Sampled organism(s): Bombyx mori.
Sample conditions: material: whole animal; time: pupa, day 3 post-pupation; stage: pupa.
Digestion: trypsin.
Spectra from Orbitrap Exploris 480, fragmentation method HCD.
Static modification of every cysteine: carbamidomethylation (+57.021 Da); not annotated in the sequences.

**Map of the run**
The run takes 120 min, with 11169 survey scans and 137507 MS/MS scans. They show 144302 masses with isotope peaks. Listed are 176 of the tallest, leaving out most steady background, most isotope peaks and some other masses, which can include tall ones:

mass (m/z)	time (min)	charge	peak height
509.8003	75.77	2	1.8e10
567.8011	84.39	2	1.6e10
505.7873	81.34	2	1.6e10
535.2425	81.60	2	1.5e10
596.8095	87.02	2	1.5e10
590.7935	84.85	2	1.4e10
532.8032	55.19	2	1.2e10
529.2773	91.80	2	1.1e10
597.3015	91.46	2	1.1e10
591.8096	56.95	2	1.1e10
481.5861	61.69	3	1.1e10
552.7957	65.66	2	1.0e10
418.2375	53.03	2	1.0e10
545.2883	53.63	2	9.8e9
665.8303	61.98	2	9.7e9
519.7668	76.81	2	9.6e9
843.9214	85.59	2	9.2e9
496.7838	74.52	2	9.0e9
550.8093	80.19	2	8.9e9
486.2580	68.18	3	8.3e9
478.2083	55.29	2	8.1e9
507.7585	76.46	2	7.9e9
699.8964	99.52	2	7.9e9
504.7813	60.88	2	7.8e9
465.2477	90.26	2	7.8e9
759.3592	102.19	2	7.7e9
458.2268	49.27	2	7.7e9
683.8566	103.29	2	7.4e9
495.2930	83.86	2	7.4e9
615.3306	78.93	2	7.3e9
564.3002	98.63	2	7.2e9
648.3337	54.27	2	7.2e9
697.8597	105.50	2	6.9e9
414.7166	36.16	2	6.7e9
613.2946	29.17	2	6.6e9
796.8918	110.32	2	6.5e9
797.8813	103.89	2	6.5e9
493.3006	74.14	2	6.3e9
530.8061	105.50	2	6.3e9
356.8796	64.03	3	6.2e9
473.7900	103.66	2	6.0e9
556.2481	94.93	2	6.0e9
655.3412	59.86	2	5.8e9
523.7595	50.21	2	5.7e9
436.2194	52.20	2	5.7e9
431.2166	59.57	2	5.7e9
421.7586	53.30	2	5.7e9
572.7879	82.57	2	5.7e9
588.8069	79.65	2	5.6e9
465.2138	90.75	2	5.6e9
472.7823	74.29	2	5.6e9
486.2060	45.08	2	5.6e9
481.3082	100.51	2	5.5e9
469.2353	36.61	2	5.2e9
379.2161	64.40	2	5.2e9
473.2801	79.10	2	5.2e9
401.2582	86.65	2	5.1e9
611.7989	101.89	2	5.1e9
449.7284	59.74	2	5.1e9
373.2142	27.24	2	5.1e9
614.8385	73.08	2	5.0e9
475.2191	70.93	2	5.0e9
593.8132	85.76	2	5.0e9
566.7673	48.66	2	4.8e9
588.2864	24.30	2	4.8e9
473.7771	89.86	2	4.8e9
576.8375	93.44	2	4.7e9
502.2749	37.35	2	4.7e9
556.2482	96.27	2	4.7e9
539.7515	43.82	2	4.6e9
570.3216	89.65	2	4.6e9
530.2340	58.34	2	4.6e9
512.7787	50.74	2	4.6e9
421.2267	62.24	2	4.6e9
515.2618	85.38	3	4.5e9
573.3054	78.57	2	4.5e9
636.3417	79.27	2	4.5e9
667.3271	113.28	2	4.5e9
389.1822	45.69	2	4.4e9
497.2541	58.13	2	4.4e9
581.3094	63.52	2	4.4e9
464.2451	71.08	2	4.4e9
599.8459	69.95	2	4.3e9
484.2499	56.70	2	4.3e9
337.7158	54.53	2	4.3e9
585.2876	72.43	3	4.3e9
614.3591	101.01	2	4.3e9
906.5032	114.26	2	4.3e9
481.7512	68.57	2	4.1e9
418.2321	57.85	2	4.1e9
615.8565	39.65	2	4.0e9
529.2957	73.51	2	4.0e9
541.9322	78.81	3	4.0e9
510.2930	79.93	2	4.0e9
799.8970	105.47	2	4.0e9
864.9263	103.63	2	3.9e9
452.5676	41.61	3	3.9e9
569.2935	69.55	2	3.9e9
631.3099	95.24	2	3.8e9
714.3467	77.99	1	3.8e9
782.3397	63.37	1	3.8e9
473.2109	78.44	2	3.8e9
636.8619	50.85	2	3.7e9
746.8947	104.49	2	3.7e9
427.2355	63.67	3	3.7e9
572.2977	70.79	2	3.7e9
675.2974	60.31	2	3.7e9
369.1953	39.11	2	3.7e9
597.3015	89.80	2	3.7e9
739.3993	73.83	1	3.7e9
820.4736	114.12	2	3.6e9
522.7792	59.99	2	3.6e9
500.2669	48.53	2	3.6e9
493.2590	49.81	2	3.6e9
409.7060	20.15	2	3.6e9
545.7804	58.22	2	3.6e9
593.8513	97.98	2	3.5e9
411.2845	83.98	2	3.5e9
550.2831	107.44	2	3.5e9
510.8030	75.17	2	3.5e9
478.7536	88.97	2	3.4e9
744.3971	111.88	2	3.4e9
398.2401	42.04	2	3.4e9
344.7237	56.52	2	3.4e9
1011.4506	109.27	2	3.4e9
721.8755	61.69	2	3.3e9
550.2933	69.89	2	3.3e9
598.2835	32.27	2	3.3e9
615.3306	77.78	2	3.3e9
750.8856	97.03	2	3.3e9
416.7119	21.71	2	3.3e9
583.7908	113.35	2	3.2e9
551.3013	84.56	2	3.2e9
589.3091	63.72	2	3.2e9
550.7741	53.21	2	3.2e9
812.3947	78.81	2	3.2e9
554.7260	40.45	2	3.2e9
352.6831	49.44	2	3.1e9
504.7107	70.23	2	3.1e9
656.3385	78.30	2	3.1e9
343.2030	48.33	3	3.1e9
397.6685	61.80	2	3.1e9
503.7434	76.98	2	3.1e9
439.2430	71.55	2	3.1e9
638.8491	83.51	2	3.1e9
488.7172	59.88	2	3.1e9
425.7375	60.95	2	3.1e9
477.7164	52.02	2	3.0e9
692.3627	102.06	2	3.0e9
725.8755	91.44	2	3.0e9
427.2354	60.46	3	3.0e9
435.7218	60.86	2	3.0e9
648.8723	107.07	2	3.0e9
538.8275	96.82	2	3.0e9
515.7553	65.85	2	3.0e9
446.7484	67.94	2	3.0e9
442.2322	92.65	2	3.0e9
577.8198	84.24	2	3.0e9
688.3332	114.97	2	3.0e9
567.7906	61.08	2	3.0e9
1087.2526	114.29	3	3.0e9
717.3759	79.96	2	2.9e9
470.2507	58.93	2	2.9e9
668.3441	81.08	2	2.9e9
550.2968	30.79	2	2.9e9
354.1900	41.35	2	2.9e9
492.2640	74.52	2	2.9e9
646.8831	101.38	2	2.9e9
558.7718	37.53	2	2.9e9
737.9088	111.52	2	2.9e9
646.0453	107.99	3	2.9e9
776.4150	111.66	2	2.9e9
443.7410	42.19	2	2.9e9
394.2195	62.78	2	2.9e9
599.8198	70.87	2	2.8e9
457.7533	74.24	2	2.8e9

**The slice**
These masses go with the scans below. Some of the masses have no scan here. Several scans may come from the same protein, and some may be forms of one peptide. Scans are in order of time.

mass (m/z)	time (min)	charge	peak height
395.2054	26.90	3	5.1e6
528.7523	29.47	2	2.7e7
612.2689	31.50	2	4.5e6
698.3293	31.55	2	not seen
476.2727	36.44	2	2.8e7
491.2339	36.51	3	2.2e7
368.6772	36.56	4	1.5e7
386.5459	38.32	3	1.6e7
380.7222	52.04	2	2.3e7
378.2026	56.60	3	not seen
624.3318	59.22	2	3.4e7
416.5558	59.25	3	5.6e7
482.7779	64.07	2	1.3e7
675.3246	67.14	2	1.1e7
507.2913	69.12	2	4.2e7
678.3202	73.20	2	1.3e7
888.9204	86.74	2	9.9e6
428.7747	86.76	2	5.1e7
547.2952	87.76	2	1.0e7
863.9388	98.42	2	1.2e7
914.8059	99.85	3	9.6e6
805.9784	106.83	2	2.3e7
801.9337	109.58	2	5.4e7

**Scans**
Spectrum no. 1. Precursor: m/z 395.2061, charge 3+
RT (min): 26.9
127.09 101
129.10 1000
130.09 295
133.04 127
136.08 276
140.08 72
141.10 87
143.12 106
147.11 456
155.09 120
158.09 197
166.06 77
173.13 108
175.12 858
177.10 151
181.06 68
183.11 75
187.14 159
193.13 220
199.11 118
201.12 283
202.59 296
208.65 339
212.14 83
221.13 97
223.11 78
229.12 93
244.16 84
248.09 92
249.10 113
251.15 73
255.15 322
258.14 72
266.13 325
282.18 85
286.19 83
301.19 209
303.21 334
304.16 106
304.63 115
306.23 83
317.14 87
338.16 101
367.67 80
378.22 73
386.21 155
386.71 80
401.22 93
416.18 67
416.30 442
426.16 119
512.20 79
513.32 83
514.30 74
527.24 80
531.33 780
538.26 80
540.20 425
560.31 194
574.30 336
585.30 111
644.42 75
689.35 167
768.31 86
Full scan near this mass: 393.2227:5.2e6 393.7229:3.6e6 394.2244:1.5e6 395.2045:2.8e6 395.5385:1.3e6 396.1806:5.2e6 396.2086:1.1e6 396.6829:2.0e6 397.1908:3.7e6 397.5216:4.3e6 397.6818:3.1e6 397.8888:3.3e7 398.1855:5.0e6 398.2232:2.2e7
Likeliest peptide: HQCNIDLKR
Reliability: 0.99
Not ruled out: none found
From: Protein DDI1 homolog 2 (693096, A0A8R2GD66)
Ion assignments: 175.12 [y_1 +R], 303.21 [y_2 +K], 416.30 [y_3 +L], 208.65 [y_3++], 531.33 [y_4 +D], 266.13 [b_2 +HQ], 426.16 [b_3 +C], 540.20 [b_4 +N], 768.31 [b_6 +ID], 158.09 [y_1-NH3], 286.19 [y_2-NH3], 514.30 [y_4-NH3], 249.10 [b_2-NH3], 133.04 [imm. C(cam)]

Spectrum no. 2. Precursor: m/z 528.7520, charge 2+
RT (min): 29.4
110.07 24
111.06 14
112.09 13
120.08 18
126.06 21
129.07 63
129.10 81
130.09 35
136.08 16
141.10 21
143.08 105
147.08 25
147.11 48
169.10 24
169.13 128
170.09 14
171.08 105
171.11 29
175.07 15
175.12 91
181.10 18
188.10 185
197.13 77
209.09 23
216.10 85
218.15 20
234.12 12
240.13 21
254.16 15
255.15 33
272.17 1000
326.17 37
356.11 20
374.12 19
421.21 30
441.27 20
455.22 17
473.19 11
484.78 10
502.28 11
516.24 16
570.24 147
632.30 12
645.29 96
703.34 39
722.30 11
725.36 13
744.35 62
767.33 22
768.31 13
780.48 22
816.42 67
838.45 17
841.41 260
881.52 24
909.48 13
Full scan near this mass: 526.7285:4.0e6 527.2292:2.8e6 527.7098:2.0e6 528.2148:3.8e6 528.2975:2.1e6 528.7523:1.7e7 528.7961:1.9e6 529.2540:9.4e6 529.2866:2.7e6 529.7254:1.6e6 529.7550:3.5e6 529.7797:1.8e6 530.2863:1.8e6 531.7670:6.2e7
Likeliest peptide: NTPVEEDPR
Reliability: 0.99
Not ruled out: none found
From: Protein DDI1 homolog 2 (693096, A0A8R2GD66)
Ion assignments: 175.12 [y_1 +R], 272.17 [y_2 +P], 516.24 [y_4 +ED], 645.29 [y_5 +E], 744.35 [y_6 +V], 841.41 [y_7 +P], 421.21 [y_7++], 216.10 [b_2 +NT], 254.16 [y_2-H2O], 255.15 [y_2-NH3], 767.33 [b_7-H2O], 768.31 [b_7-NH3], 188.10 [a_2], 169.13 [internal PV-CO], 197.13 [internal PV], 326.17 [internal PVE], 356.11 [internal EED-H2O], 374.12 [internal EED], 455.22 [internal PVEE], 473.19 [internal VEED], 570.24 [internal PVEED], 112.09 [imm. R-NH3]

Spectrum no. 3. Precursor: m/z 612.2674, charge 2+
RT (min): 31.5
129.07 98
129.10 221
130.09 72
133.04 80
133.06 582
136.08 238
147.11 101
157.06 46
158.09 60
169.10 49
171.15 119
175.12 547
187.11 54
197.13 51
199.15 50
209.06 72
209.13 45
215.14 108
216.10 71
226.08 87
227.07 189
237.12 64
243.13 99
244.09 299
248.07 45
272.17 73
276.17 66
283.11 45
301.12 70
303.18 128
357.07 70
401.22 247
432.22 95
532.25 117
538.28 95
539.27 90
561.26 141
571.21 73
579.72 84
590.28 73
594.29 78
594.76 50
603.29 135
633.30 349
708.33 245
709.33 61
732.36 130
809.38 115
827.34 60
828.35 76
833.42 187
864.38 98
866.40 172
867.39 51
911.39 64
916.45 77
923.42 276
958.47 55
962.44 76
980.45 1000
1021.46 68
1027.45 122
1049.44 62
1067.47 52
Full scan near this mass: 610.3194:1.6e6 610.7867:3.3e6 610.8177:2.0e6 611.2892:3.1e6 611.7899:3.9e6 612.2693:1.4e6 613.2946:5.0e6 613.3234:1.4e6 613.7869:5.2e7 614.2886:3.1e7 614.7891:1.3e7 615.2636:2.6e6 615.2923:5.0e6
Likeliest peptide: DQGGGTFEEQR
Reliability: 0.99
Not ruled out: none found
From: RING-type E3 ubiquitin transferase (A0A8R2DP77)
Ion assignments: 175.12 [y_1 +R], 303.18 [y_2 +Q], 432.22 [y_3 +E], 561.26 [y_4 +E], 708.33 [y_5 +F], 809.38 [y_6 +T], 866.40 [y_7 +G], 923.42 [y_8 +G], 980.45 [y_9 +G], 244.09 [b_2 +DQ], 301.12 [b_3 +G], 158.09 [y_1-NH3], 962.44 [y_9-H2O], 226.08 [b_2-H2O], 227.07 [b_2-NH3], 283.11 [b_3-H2O], 216.10 [a_2]

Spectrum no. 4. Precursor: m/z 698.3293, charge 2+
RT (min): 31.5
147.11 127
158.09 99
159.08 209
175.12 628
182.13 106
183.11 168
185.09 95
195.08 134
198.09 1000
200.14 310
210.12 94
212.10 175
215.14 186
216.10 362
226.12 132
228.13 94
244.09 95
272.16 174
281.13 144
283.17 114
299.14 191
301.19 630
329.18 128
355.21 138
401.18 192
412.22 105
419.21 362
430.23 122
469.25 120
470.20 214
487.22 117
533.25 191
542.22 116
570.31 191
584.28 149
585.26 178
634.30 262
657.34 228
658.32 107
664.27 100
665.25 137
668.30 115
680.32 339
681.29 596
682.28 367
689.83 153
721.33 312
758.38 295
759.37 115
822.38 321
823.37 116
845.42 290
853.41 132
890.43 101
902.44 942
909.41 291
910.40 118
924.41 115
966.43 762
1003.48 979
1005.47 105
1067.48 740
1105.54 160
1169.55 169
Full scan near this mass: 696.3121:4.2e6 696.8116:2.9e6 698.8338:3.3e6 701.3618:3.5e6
Likeliest peptide: ASGLTGSTSTNPM[+15.9949]R
Reliability: 0.99
Not ruled out: none found
From: Protein DDI1 homolog 2 (693096, A0A8R2GD66)
Ion assignments: 175.12 [y_1 +R], 419.21 [y_3 +PM[+15.9949]], 533.25 [y_4 +N], 634.30 [y_5 +T], 721.33 [y_6 +S], 822.38 [y_7 +T], 909.41 [y_8 +S], 966.43 [y_9 +G], 1067.48 [y_10 +T], 159.08 [b_2 +AS], 216.10 [b_3 +G], 329.18 [b_4 +L], 430.23 [b_5 +T], 158.09 [y_1-NH3], 355.21 [y_3-CH4SO], 657.34 [y_6-CH4SO], 758.38 [y_7-CH4SO], 845.42 [y_8-CH4SO], 902.44 [y_9-CH4SO], 1003.48 [y_10-CH4SO], 198.09 [b_3-H2O], 301.19 [a_4], 689.83 [precursor-NH3++], 272.16 [internal GLT]

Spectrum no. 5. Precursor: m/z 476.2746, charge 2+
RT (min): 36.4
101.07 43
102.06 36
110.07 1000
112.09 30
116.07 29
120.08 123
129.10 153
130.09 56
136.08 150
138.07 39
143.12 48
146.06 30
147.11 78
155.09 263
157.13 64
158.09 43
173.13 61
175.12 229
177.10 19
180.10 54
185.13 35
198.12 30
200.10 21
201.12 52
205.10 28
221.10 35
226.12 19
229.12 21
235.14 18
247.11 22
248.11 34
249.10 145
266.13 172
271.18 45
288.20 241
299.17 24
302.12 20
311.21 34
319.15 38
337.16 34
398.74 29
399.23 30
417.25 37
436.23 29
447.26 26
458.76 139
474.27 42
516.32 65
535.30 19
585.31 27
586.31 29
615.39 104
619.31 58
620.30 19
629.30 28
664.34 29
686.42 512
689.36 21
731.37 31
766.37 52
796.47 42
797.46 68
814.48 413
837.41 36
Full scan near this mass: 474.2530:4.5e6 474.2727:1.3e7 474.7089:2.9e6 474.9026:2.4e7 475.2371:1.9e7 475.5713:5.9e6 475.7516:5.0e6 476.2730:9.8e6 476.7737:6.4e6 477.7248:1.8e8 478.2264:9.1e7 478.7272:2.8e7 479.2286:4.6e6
Likeliest peptide: HQAVVELR
Reliability: 0.99
Not ruled out: none found
From: Protein DDI1 homolog 2 (693096, A0A8R2GD66)
Ion assignments: 175.12 [y_1 +R], 288.20 [y_2 +L], 417.25 [y_3 +E], 516.32 [y_4 +V], 615.39 [y_5 +V], 686.42 [y_6 +A], 814.48 [y_7 +Q], 266.13 [b_2 +HQ], 337.16 [b_3 +A], 436.23 [b_4 +V], 535.30 [b_5 +V], 664.34 [b_6 +E], 158.09 [y_1-NH3], 271.18 [y_2-NH3], 796.47 [y_7-H2O], 797.46 [y_7-NH3], 398.74 [y_7-H2O++], 248.11 [b_2-H2O], 249.10 [b_2-NH3], 319.15 [b_3-H2O], 200.10 [internal QA], 201.12 [internal VE-CO], 229.12 [internal VE], 299.17 [internal QAV], 101.07 [imm. Q], 102.06 [imm. E], 110.07 [imm. H], 112.09 [imm. R-NH3]

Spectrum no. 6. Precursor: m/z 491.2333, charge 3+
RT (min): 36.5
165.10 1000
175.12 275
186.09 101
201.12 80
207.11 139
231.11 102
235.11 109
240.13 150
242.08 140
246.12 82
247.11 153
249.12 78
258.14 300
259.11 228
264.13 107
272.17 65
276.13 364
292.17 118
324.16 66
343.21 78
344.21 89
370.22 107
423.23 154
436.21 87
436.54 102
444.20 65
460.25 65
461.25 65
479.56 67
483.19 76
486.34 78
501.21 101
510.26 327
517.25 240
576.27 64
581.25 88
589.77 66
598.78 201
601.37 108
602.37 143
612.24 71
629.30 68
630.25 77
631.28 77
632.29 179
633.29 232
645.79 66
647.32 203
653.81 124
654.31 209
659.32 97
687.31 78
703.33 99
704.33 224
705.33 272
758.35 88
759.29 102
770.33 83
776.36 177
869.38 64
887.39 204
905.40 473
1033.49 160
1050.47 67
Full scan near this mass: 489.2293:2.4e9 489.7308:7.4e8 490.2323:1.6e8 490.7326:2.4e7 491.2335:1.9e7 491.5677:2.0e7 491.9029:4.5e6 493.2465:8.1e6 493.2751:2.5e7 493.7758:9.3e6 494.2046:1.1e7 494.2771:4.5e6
Likeliest peptide: FQYKEEHSFEK
Reliability: 0.99
Not ruled out: none found
From: Autophagy related protein Atg8 (692938, Q2F5R5)
Ion assignments: 423.23 [y_3 +FEK], 510.26 [y_4 +S], 647.32 [y_5 +H], 324.16 [y_5++], 776.36 [y_6 +E], 905.40 [y_7 +E], 1033.49 [y_8 +K], 517.25 [y_8++], 598.78 [y_9++ +Y], 258.14 [y_2-H2O], 629.30 [y_5-H2O], 758.35 [y_6-H2O], 887.39 [y_7-H2O], 444.20 [y_7-H2O++], 653.81 [y_10-H2O++], 654.31 [y_10-NH3++], 259.11 [b_2-NH3], 589.77 [b_9-H2O++], 483.19 [internal EEHS], 501.21 [internal EHSF]

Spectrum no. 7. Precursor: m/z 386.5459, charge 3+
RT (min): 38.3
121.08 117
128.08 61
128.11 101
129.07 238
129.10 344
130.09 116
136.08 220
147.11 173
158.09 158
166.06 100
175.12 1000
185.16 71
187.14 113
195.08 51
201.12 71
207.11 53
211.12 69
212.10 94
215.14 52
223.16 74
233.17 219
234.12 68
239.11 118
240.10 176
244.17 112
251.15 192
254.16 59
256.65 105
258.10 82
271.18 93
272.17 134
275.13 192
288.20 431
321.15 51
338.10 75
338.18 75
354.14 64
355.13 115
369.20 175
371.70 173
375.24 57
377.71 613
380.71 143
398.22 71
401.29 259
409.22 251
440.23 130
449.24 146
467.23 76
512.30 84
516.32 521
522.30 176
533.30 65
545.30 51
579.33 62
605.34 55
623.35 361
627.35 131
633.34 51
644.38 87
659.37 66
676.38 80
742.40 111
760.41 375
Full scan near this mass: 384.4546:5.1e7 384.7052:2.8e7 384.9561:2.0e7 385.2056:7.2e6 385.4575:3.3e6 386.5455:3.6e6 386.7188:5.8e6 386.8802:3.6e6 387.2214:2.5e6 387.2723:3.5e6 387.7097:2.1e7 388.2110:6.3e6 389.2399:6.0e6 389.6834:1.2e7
Likeliest peptide: FLHHTLAYR
Reliability: 0.99
Not ruled out: none found
From: TLDc domain-containing protein (A0A8R2HMR4)
Ion assignments: 175.12 [y_1 +R], 338.18 [y_2 +Y], 409.22 [y_3 +A], 522.30 [y_4 +L], 623.35 [y_5 +T], 760.41 [y_6 +H], 380.71 [y_6++], 449.24 [y_7++ +H], 398.22 [b_3 +FLH], 158.09 [y_1-NH3], 321.15 [y_2-NH3], 605.34 [y_5-H2O], 742.40 [y_6-H2O], 371.70 [y_6-H2O++], 440.23 [y_7-H2O++], 233.17 [a_2], 136.08 [imm. Y]

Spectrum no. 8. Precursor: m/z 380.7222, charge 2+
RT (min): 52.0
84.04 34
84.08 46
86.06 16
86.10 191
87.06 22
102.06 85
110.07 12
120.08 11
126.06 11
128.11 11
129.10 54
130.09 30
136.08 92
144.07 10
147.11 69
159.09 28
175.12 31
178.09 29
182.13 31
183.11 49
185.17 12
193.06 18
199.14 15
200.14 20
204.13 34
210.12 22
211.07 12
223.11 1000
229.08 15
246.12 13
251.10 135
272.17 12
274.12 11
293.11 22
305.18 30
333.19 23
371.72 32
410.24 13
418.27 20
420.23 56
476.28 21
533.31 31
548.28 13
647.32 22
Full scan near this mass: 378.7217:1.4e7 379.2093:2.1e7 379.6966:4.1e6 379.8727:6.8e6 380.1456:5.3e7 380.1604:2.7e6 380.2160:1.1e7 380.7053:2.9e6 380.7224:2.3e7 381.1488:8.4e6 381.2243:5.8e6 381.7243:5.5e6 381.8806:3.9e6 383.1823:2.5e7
Likeliest peptide: QVITGSR
Reliability: 0.40
Not ruled out: something else 0.60
From: TLDc domain-containing protein (A0A8R2QQU3), if the peptide is right
Ion assignments: 175.12 [y_1 +R], 420.23 [y_4 +TGS], 533.31 [y_5 +I], 210.12 [b_2-H2O], 200.14 [a_2], 371.72 [precursor-H2O++], 84.04 [imm. Q-NH3], 86.10 [imm. L/I]

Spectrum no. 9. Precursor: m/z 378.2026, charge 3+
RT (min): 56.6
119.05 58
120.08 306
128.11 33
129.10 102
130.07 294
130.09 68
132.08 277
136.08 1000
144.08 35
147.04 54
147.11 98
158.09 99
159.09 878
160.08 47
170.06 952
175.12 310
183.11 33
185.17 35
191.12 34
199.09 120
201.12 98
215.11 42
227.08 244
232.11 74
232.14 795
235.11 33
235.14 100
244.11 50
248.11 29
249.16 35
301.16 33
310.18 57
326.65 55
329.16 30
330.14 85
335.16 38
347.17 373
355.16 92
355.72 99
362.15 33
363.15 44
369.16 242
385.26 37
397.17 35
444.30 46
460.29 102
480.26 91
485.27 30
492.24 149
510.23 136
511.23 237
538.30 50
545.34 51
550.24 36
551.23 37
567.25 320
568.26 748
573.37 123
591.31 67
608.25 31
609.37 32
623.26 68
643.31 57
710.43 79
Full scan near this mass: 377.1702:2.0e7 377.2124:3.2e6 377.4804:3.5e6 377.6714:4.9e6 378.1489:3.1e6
Likeliest peptide: YCVHLLATR
Reliability: 0.99
Not ruled out: none found
From: TLDc domain-containing protein (A0A8R2HMR4)
Ion assignments: 175.12 [y_1 +R], 460.29 [y_4 +LAT], 573.37 [y_5 +L], 710.43 [y_6 +H], 355.72 [y_6++], 485.27 [y_8++ +CV], 158.09 [y_1-NH3], 136.08 [imm. Y]

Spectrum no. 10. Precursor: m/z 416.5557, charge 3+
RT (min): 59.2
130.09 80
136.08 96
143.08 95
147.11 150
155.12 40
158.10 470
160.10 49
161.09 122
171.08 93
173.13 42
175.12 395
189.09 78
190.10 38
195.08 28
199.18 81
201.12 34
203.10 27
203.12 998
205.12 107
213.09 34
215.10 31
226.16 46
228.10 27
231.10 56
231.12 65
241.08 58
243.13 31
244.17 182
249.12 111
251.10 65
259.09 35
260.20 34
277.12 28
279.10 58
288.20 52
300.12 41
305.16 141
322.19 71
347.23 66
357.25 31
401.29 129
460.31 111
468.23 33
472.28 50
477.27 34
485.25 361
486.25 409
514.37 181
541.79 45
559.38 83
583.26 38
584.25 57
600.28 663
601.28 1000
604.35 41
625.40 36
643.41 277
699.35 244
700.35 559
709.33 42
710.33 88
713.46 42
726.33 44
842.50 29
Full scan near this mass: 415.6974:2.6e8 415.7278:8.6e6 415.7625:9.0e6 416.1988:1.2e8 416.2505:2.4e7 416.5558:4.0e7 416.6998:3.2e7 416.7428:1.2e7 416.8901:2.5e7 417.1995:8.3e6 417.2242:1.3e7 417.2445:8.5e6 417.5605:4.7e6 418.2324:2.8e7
Likeliest peptide: FEEELKDLPK
Reliability: 0.90
Not ruled out: none found
From: UDP-glucuronosyltransferase (UGT41A2, G9LPV3)
Ion assignments: 147.11 [y_1 +K], 244.17 [y_2 +P], 357.25 [y_3 +L], 472.28 [y_4 +D], 713.46 [y_6 +LK], 842.50 [y_7 +E], 277.12 [b_2 +FE], 130.09 [y_1-NH3], 226.16 [y_2-H2O], 477.27 [y_8-H2O++], 541.79 [y_9-H2O++], 249.12 [a_2]
Probably mixed in: DGTVISLK, 2+, precursor 416.74. Ions: 260.20 [y_2], 347.23 [y_3], 460.31 [y_4], 486.25 [b_5], 559.38 [y_5]

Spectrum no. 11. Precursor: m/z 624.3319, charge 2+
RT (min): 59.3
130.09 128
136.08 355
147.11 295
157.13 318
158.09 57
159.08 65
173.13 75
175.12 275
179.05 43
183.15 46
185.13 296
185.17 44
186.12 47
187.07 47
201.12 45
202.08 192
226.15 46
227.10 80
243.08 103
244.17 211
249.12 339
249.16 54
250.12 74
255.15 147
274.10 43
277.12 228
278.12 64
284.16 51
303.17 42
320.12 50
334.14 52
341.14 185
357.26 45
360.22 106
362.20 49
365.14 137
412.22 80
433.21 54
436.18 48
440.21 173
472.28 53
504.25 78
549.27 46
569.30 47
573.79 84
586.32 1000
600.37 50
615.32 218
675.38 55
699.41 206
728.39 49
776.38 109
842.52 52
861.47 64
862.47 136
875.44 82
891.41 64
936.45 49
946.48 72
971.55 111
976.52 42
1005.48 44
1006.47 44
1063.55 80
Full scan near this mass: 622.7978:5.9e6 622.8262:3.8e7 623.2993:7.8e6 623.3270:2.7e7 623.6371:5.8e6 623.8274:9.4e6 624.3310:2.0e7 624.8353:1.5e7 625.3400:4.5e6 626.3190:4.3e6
The same neutral mass as scan 10, at another charge and at about the same time. The peaks in common include scan 10's b_2, y_1, y_2 and y_4.
Likeliest peptide: FEEELKDLPK
Reliability: 0.99
Not ruled out: none found
From: UDP-glucuronosyltransferase (UGT41A2, G9LPV3)
Ion assignments: 147.11 [y_1 +K], 244.17 [y_2 +P], 472.28 [y_4 +DL], 600.37 [y_5 +K], 971.55 [y_8 +EEL], 277.12 [b_2 +FE], 776.38 [b_6], 891.41 [b_7 +D], 130.09 [y_1-NH3], 226.15 [y_2-H2O], 249.12 [a_2], 615.32 [precursor-H2O++]

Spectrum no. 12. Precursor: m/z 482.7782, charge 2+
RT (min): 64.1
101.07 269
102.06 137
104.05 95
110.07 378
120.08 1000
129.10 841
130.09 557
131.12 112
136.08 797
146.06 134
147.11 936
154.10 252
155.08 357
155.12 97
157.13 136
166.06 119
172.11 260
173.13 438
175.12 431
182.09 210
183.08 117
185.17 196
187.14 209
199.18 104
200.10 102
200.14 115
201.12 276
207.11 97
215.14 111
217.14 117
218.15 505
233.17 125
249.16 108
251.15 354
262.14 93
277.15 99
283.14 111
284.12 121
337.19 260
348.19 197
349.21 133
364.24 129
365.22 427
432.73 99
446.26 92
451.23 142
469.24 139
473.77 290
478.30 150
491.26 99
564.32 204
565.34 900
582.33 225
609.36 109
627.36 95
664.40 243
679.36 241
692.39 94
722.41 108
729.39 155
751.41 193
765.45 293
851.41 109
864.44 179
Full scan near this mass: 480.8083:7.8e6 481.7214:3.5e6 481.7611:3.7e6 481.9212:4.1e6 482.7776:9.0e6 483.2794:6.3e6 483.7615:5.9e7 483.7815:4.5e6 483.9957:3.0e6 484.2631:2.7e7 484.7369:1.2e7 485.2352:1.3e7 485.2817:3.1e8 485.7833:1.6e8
Likeliest peptide: QATVSLFAK
Reliability: 0.99
Not ruled out: none found
From: Protein DDI1 homolog 2 (693096, A0A8R2GD66)
Ion assignments: 147.11 [y_1 +K], 218.15 [y_2 +A], 365.22 [y_3 +F], 478.30 [y_4 +L], 565.34 [y_5 +S], 664.40 [y_6 +V], 765.45 [y_7 +T], 200.10 [b_2 +QA], 129.10 [y_1-H2O], 130.09 [y_1-NH3], 200.14 [y_2-H2O], 201.12 [y_2-NH3], 348.19 [y_3-NH3], 182.09 [b_2-H2O], 183.08 [b_2-NH3], 283.14 [b_3-H2O], 284.12 [b_3-NH3], 469.24 [b_5-H2O], 582.33 [b_6-H2O], 729.39 [b_7-H2O], 101.07 [a_1], 172.11 [a_2], 473.77 [precursor-H2O++], 120.08 [imm. F]

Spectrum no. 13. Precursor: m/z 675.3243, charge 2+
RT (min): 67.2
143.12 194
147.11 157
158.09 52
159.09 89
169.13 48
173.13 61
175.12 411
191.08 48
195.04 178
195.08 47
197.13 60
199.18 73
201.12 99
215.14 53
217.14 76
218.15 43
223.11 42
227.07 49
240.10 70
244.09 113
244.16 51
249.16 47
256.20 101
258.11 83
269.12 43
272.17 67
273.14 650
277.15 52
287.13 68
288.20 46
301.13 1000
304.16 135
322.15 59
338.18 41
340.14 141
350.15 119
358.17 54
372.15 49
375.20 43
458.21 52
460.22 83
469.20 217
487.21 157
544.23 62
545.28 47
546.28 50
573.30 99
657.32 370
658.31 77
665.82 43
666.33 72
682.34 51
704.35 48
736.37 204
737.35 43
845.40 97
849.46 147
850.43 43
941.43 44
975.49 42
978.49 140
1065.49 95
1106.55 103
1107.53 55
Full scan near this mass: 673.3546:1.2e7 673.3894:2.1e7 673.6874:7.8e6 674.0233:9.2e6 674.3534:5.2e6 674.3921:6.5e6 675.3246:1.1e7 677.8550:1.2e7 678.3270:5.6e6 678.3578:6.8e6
Likeliest peptide: [-17.0265]-QSPLMQHCPLR
Reliability: 0.35
Not ruled out: something else 0.65
From: Chorion peroxidase (A0A8R2C653), if the peptide is right
Ion assignments: 175.12 [y_1 +R], 288.20 [y_2 +L], 545.28 [y_4 +CP], 682.34 [y_5 +H], 941.43 [y_7 +MQ], 158.09 [y_1-NH3], 666.33 [precursor-H2O++]

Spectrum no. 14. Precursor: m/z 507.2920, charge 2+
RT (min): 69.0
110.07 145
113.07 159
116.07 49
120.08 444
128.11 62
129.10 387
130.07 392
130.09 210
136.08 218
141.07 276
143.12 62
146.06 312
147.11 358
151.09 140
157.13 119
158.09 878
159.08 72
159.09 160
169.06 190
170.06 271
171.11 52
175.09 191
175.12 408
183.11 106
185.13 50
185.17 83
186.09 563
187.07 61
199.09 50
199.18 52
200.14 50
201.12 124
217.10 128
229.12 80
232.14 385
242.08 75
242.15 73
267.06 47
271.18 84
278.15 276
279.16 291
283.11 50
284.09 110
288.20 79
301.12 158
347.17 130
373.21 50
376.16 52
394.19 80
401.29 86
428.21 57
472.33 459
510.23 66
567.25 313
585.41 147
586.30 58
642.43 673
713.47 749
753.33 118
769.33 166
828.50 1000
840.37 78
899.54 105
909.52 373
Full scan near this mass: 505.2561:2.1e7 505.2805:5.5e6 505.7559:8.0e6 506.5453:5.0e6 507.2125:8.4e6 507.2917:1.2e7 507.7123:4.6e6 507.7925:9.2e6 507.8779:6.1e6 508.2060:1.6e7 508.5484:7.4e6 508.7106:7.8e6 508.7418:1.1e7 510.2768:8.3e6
Likeliest peptide: NADAGIALIR
Reliability: 0.99
Not ruled out: none found
From: UDP-glucuronosyltransferase (UGT41A2, G9LPV3)
Ion assignments: 175.12 [y_1 +R], 288.20 [y_2 +I], 401.29 [y_3 +L], 472.33 [y_4 +A], 585.41 [y_5 +I], 642.43 [y_6 +G], 713.47 [y_7 +A], 828.50 [y_8 +D], 899.54 [y_9 +A], 186.09 [b_2 +NA], 301.12 [b_3 +D], 271.18 [y_2-NH3], 169.06 [b_2-NH3], 283.11 [b_3-H2O], 284.09 [b_3-NH3], 158.09 [a_2], 143.12 [internal GI-CO], 157.13 [internal IA-CO], 159.08 [internal AD-CO], 171.11 [internal GI], 185.13 [internal IA], 187.07 [internal AD], 242.15 [internal AGI]

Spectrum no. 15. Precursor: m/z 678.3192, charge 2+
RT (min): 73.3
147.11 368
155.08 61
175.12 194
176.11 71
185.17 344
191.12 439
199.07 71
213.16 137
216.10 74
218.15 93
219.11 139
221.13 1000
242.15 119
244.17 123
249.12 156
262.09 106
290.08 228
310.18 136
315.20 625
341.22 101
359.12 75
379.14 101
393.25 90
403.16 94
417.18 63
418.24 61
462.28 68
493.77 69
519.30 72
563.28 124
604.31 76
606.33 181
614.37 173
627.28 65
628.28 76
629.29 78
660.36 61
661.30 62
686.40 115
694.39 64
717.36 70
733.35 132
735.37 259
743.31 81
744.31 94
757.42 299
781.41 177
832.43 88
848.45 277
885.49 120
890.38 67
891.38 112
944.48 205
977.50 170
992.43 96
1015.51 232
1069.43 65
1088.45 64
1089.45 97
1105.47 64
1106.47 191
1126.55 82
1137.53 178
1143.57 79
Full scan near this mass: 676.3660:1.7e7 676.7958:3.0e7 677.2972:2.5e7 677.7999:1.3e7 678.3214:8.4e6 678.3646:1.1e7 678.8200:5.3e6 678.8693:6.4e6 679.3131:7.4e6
Likeliest peptide: AFCEIESGFPAK
Reliability: 0.99
Not ruled out: none found
From: Protein DDI1 homolog 2 (693096, A0A8R2GD66)
Ion assignments: 147.11 [y_1 +K], 218.15 [y_2 +A], 315.20 [y_3 +P], 462.28 [y_4 +F], 519.30 [y_5 +G], 606.33 [y_6 +S], 735.37 [y_7 +E], 848.45 [y_8 +I], 977.50 [y_9 +E], 1137.53 [y_10 +C], 219.11 [b_2 +AF], 379.14 [b_3 +C], 717.36 [y_7-H2O], 191.12 [a_2], 403.16 [internal CEI]
Probably mixed in: VLQAYSTAEFVK, 2+, precursor 678.36. Ions: 213.16 [b_2], 341.22 [b_3], 393.25 [y_3], 781.41 [y_7], 944.48 [y_8], 1015.51 [y_9], 1143.57 [y_10]

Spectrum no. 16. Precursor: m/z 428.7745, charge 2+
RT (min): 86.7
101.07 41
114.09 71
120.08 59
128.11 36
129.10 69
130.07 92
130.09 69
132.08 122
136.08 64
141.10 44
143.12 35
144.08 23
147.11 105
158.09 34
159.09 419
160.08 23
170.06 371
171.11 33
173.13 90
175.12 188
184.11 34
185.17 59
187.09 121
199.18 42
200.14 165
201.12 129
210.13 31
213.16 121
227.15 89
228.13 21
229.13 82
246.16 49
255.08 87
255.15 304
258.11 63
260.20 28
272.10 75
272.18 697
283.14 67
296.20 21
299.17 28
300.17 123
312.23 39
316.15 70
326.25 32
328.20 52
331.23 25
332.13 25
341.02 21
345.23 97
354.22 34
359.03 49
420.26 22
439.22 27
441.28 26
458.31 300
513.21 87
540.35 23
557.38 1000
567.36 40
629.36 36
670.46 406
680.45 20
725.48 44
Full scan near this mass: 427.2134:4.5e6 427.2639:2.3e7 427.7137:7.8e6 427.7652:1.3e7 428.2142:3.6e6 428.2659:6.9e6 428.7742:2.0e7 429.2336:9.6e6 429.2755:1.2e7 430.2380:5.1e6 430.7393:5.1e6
Likeliest peptide: WIVLVAR
Reliability: 0.99
Not ruled out: none found
From: RING-type E3 ubiquitin transferase (A0A8R2DP77)
Ion assignments: 175.12 [y_1 +R], 246.16 [y_2 +A], 345.23 [y_3 +V], 458.31 [y_4 +L], 557.38 [y_5 +V], 670.46 [y_6 +I], 300.17 [b_2 +WI], 158.09 [y_1-NH3], 229.13 [y_2-NH3], 328.20 [y_3-NH3], 441.28 [y_4-NH3], 540.35 [y_5-NH3], 272.18 [a_2], 420.26 [precursor-NH3++], 143.12 [internal VA-CO], 171.11 [internal VA], 185.17 [internal IV-CO], 213.16 [internal IV], 312.23 [internal VLV], 326.25 [internal IVL], 159.09 [imm. W]

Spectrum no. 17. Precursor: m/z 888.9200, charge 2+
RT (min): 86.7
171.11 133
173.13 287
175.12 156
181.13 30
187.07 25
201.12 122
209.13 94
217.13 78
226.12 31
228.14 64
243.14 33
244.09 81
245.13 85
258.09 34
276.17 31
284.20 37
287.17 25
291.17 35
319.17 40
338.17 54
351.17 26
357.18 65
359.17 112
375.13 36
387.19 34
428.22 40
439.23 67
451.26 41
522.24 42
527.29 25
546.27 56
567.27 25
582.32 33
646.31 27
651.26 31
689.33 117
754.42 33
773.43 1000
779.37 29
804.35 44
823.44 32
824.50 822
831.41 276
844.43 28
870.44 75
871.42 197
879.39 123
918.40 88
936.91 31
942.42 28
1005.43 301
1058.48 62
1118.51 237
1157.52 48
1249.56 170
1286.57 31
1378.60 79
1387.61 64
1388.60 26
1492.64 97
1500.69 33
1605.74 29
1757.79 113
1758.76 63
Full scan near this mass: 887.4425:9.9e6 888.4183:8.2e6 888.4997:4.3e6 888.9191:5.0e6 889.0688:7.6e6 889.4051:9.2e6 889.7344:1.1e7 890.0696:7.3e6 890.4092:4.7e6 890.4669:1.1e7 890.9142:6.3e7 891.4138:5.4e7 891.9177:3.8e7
Likeliest peptide: VALNEMLSNDSYYTR selected as M+1
Reliability: 0.99
Not ruled out: none found
From: UDP-glucuronosyltransferase (UGT41A2, G9LPV3)
Ion assignments: 175.12 [y_1 +R], 276.17 [y_2 +T], 439.23 [y_3 +Y], 689.33 [y_5 +SY], 804.35 [y_6 +D], 918.40 [y_7 +N], 1005.43 [y_8 +S], 1118.51 [y_9 +L], 1249.56 [y_10 +M], 1378.60 [y_11 +E], 1492.64 [y_12 +N], 1605.74 [y_13 +L], 171.11 [b_2 +VA], 284.20 [b_3 +L], 1157.52 [b_11-NH3], 357.18 [internal LNE], 375.13 [internal NEM], 428.22 [internal ALNE]

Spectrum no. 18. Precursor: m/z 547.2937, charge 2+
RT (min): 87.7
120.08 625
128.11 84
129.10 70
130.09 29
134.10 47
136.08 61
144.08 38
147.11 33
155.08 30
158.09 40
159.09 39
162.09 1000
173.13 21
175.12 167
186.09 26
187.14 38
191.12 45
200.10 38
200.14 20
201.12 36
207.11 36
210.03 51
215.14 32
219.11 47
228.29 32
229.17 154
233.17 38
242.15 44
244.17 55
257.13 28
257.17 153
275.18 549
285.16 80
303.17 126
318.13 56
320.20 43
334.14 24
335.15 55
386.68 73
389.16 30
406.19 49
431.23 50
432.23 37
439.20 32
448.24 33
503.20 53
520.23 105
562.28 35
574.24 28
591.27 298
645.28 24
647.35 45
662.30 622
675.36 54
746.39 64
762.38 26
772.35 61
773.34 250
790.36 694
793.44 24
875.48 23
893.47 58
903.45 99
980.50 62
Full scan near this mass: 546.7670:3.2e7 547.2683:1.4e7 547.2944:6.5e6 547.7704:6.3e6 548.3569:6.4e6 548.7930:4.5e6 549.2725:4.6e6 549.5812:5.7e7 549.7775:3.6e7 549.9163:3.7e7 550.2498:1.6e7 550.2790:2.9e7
Likeliest peptide: ISFAQVLCR
Reliability: 0.99
Not ruled out: none found
From: Chorion peroxidase (A0A8R2C653)
Ion assignments: 175.12 [y_1 +R], 335.15 [y_2 +C], 448.24 [y_3 +L], 675.36 [y_5 +QV], 746.39 [y_6 +A], 893.47 [y_7 +F], 980.50 [y_8 +S], 201.12 [b_2 +IS], 158.09 [y_1-NH3], 318.13 [y_2-NH3], 173.13 [a_2], 320.20 [a_3], 120.08 [imm. F]

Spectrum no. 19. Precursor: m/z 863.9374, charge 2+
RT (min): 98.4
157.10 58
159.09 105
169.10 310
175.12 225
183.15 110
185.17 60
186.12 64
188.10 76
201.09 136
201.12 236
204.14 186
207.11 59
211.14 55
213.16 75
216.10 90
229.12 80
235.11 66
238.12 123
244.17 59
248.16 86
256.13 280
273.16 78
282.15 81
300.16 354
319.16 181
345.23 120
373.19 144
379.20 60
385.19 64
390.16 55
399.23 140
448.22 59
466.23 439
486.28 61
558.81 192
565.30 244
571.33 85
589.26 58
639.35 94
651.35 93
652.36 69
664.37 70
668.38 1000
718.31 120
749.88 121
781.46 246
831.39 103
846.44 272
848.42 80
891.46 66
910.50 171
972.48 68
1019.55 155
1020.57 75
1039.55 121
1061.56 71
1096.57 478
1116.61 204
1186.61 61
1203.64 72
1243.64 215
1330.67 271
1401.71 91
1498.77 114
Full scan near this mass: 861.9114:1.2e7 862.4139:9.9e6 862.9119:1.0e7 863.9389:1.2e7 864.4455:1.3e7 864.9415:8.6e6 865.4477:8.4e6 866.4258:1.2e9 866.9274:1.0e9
Likeliest peptide: DIPASFGEELPPEGLR
Reliability: 0.99
Not ruled out: none found
From: RING-type E3 ubiquitin transferase (A0A8R2DP77)
Ion assignments: 175.12 [y_1 +R], 345.23 [y_3 +GL], 668.38 [y_6 +PPE], 781.46 [y_7 +L], 910.50 [y_8 +E], 1039.55 [y_9 +E], 1096.57 [y_10 +G], 1243.64 [y_11 +F], 1330.67 [y_12 +S], 1401.71 [y_13 +A], 1498.77 [y_14 +P], 749.88 [y_14++], 229.12 [b_2 +DI], 651.35 [y_6-NH3], 379.20 [b_4-H2O], 466.23 [b_5-H2O], 201.12 [a_2], 169.10 [internal PA], 183.15 [internal IP-CO], 207.11 [internal SF-CO], 211.14 [internal IP], 235.11 [internal SF], 238.12 [internal PAS-H2O], 256.13 [internal PAS], 282.15 [internal EGL-H2O], 300.16 [internal EGL], 589.26 [internal PASFGE]

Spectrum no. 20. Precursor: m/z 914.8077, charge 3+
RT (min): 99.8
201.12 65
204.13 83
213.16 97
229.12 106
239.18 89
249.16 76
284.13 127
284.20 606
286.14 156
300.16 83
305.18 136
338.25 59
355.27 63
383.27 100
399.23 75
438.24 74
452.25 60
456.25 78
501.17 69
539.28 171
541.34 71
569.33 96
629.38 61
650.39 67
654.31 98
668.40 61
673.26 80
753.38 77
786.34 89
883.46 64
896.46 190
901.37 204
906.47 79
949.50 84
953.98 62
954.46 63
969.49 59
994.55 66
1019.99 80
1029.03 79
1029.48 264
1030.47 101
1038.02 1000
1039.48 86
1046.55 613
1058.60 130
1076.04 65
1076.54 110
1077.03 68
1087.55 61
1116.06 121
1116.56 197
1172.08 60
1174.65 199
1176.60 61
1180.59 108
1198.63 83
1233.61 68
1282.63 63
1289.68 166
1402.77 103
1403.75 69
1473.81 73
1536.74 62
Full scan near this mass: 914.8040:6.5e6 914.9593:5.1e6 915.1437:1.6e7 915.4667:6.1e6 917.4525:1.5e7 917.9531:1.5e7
Likeliest peptide: GLLVEGVPADGCTALDKPPVVDSFTGK
Reliability: 0.99
Not ruled out: none found
From: RING-type E3 ubiquitin transferase (A0A8R2DP77)
Ion assignments: 204.13 [y_2 +GK], 305.18 [y_3 +T], 452.25 [y_4 +F], 539.28 [y_5 +S], 654.31 [y_6 +D], 753.38 [y_7 +V], 949.50 [y_9 +PV], 1046.55 [y_10 +P], 1174.65 [y_11 +K], 1289.68 [y_12 +D], 1402.77 [y_13 +L], 1473.81 [y_14 +A], 896.46 [y_17++ +GCT], 953.98 [y_18++ +D], 1038.02 [y_20++ +PA], 1087.55 [y_21++ +V], 1116.06 [y_22++ +G], 1180.59 [y_23++ +E], 284.20 [b_3 +GLL], 383.27 [b_4 +V], 569.33 [b_6 +EG], 668.40 [b_7 +V], 1029.03 [y_20-H2O++], 1172.08 [y_23-NH3++], 650.39 [b_7-H2O], 355.27 [a_4], 201.12 [internal VE-CO], 213.16 [internal LV], 229.12 [internal VE], 284.13 [internal PAD], 286.14 [internal VEG], 300.16 [internal ALD], 399.23 [internal LVEG], 438.24 [internal DKPP], 1116.56 [y_22++ iso1]

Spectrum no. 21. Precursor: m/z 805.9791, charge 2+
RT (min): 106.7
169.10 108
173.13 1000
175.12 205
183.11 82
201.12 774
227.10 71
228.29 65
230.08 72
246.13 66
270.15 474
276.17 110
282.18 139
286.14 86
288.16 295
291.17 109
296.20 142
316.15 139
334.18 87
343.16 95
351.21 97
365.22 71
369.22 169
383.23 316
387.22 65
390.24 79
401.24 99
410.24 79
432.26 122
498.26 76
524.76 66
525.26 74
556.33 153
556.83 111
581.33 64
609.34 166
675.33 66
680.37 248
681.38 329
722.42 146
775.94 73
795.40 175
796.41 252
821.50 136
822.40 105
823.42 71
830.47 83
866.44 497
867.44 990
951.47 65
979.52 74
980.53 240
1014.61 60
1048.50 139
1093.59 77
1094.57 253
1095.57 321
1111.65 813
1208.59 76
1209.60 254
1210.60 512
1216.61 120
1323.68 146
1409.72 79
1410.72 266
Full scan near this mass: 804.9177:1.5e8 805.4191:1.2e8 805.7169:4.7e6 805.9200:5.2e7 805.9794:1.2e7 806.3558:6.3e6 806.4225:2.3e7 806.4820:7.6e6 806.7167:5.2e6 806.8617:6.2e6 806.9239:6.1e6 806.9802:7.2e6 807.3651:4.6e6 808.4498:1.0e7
Likeliest peptide: LSLSVPALQQAIVSGK
Reliability: 0.90
Not ruled out: none found
From: UDP-glucuronosyltransferase (UGT41A2, G9LPV3)
Ion assignments: 291.17 [y_3 +SGK], 390.24 [y_4 +V], 830.47 [y_8], 1014.61 [y_10 +AL], 1111.65 [y_11 +P], 556.33 [y_11++], 201.12 [b_2 +LS], 401.24 [b_4 +LS], 183.11 [b_2-H2O], 296.20 [b_3-H2O], 383.23 [b_4-H2O], 173.13 [a_2], 282.18 [internal PAL], 410.24 [internal PALQ], 609.34 [internal PALQQA]
Probably mixed in: SLSLDNIADTFGVTR, 2+, precursor 804.92. Ions: 175.12 [y_1], 276.17 [y_2], 288.16 [b_3], 432.26 [y_4], 680.37 [y_6], 795.40 [y_7], 866.44 [y_8], 979.52 [y_9]

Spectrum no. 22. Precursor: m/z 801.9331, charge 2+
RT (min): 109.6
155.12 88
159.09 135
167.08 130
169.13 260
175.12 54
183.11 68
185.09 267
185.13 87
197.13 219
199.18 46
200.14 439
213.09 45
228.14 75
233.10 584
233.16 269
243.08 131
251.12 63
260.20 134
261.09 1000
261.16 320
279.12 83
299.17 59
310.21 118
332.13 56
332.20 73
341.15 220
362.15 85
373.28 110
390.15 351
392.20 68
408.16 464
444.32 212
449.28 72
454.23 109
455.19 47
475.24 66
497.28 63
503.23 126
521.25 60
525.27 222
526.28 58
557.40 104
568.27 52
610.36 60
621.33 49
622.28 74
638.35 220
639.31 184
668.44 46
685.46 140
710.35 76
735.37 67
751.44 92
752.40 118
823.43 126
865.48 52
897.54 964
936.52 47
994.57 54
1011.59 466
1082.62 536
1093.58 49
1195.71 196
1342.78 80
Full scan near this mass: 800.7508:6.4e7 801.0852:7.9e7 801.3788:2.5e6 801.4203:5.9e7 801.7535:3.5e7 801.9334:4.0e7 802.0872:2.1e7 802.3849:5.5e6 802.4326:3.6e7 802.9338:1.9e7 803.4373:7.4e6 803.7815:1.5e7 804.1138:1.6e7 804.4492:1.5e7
Likeliest peptide: EMFLANPDQLALLK
Reliability: 0.99
Not ruled out: none found
From: Protein DDI1 homolog 2 (693096, A0A8R2GD66)
Ion assignments: 260.20 [y_2 +LK], 373.28 [y_3 +L], 444.32 [y_4 +A], 557.40 [y_5 +L], 685.46 [y_6 +Q], 897.54 [y_8 +PD], 449.28 [y_8++], 1011.59 [y_9 +N], 1082.62 [y_10 +A], 1195.71 [y_11 +L], 1342.78 [y_12 +F], 261.09 [b_2 +EM], 408.16 [b_3 +F], 521.25 [b_4 +L], 668.44 [y_6-NH3], 243.08 [b_2-H2O], 390.15 [b_3-H2O], 503.23 [b_4-H2O], 233.10 [a_2], 185.09 [internal PD-CO], 185.13 [internal LA], 213.09 [internal PD], 233.16 [internal FL-CO], 251.12 [internal MF-CO], 261.16 [internal FL], 279.12 [internal MF], 299.17 [internal LAN], 332.20 [internal FLA], 341.15 [internal PDQ], 392.20 [internal MFL], 454.23 [internal PDQL], 455.19 [internal NPDQ], 525.27 [internal PDQLA], 638.35 [internal PDQLAL]

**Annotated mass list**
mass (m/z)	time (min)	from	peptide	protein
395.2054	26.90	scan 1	HQCNIDLKR	Protein DDI1 homolog 2 (A0A8R2GD66)
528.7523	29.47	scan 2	NTPVEEDPR	Protein DDI1 homolog 2 (A0A8R2GD66)
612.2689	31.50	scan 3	DQGGGTFEEQR	RING-type E3 ubiquitin transferase (A0A8R2DP77)
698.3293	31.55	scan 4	ASGLTGSTSTNPM[+15.9949]R	Protein DDI1 homolog 2 (A0A8R2GD66)
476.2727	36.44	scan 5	HQAVVELR	Protein DDI1 homolog 2 (A0A8R2GD66)
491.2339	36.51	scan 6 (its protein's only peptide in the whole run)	FQYKEEHSFEK	Autophagy related protein Atg8 (Q2F5R5) (rests on one peptide)
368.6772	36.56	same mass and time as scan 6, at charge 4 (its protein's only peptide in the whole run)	FQYKEEHSFEK	Autophagy related protein Atg8 (Q2F5R5) (rests on one peptide)
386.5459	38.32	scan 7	FLHHTLAYR	TLDc domain-containing protein (A0A8R2HMR4)
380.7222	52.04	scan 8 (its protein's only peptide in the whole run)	QVITGSR (only a guess)	TLDc domain-containing protein (A0A8R2QQU3), if the peptide is right (rests on one peptide)
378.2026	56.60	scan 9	YCVHLLATR	TLDc domain-containing protein (A0A8R2HMR4)
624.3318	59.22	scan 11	FEEELKDLPK	UGT41A2
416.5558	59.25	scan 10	FEEELKDLPK	UGT41A2
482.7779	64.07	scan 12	QATVSLFAK	Protein DDI1 homolog 2 (A0A8R2GD66)
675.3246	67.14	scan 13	[-17.0265]-QSPLMQHCPLR (only a guess)	Chorion peroxidase (A0A8R2C653), if the peptide is right
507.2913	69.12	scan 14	NADAGIALIR	UGT41A2
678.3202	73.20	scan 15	AFCEIESGFPAK	Protein DDI1 homolog 2 (A0A8R2GD66)
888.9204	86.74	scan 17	VALNEMLSNDSYYTR selected as M+1	UGT41A2
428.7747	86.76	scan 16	WIVLVAR	RING-type E3 ubiquitin transferase (A0A8R2DP77)
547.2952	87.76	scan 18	ISFAQVLCR	Chorion peroxidase (A0A8R2C653)
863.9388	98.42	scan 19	DIPASFGEELPPEGLR	RING-type E3 ubiquitin transferase (A0A8R2DP77)
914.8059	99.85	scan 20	GLLVEGVPADGCTALDKPPVVDSFTGK	RING-type E3 ubiquitin transferase (A0A8R2DP77)
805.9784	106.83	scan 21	LSLSVPALQQAIVSGK	UGT41A2
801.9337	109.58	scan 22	EMFLANPDQLALLK	Protein DDI1 homolog 2 (A0A8R2GD66)

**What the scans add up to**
- Scans 1, 2, 4, 5, 12, 15 and 22: 7 peptides of Protein DDI1 homolog 2 (693096, A0A8R2GD66). These scans cover residues 28-39, 116-124, 128-141, 322-330, 392-405, 496-503 and 511-519 of its 523 residues.
- Scans 3, 16, 19 and 20: 4 peptides of RING-type E3 ubiquitin transferase (A0A8R2DP77). These scans cover residues 37-86 and 298-308 of its 396 residues.
- Scans 7 and 9: 2 peptides of TLDc domain-containing protein (A0A8R2HMR4). These scans cover residues 218-226 and 320-328 of its 486 residues.
- Scans 10, 11, 14, 17 and 21: 4 peptides of UDP-glucuronosyltransferase (UGT41A2, G9LPV3). These scans cover residues 88-97, 106-121, 325-334 and 412-426 of its 517 residues.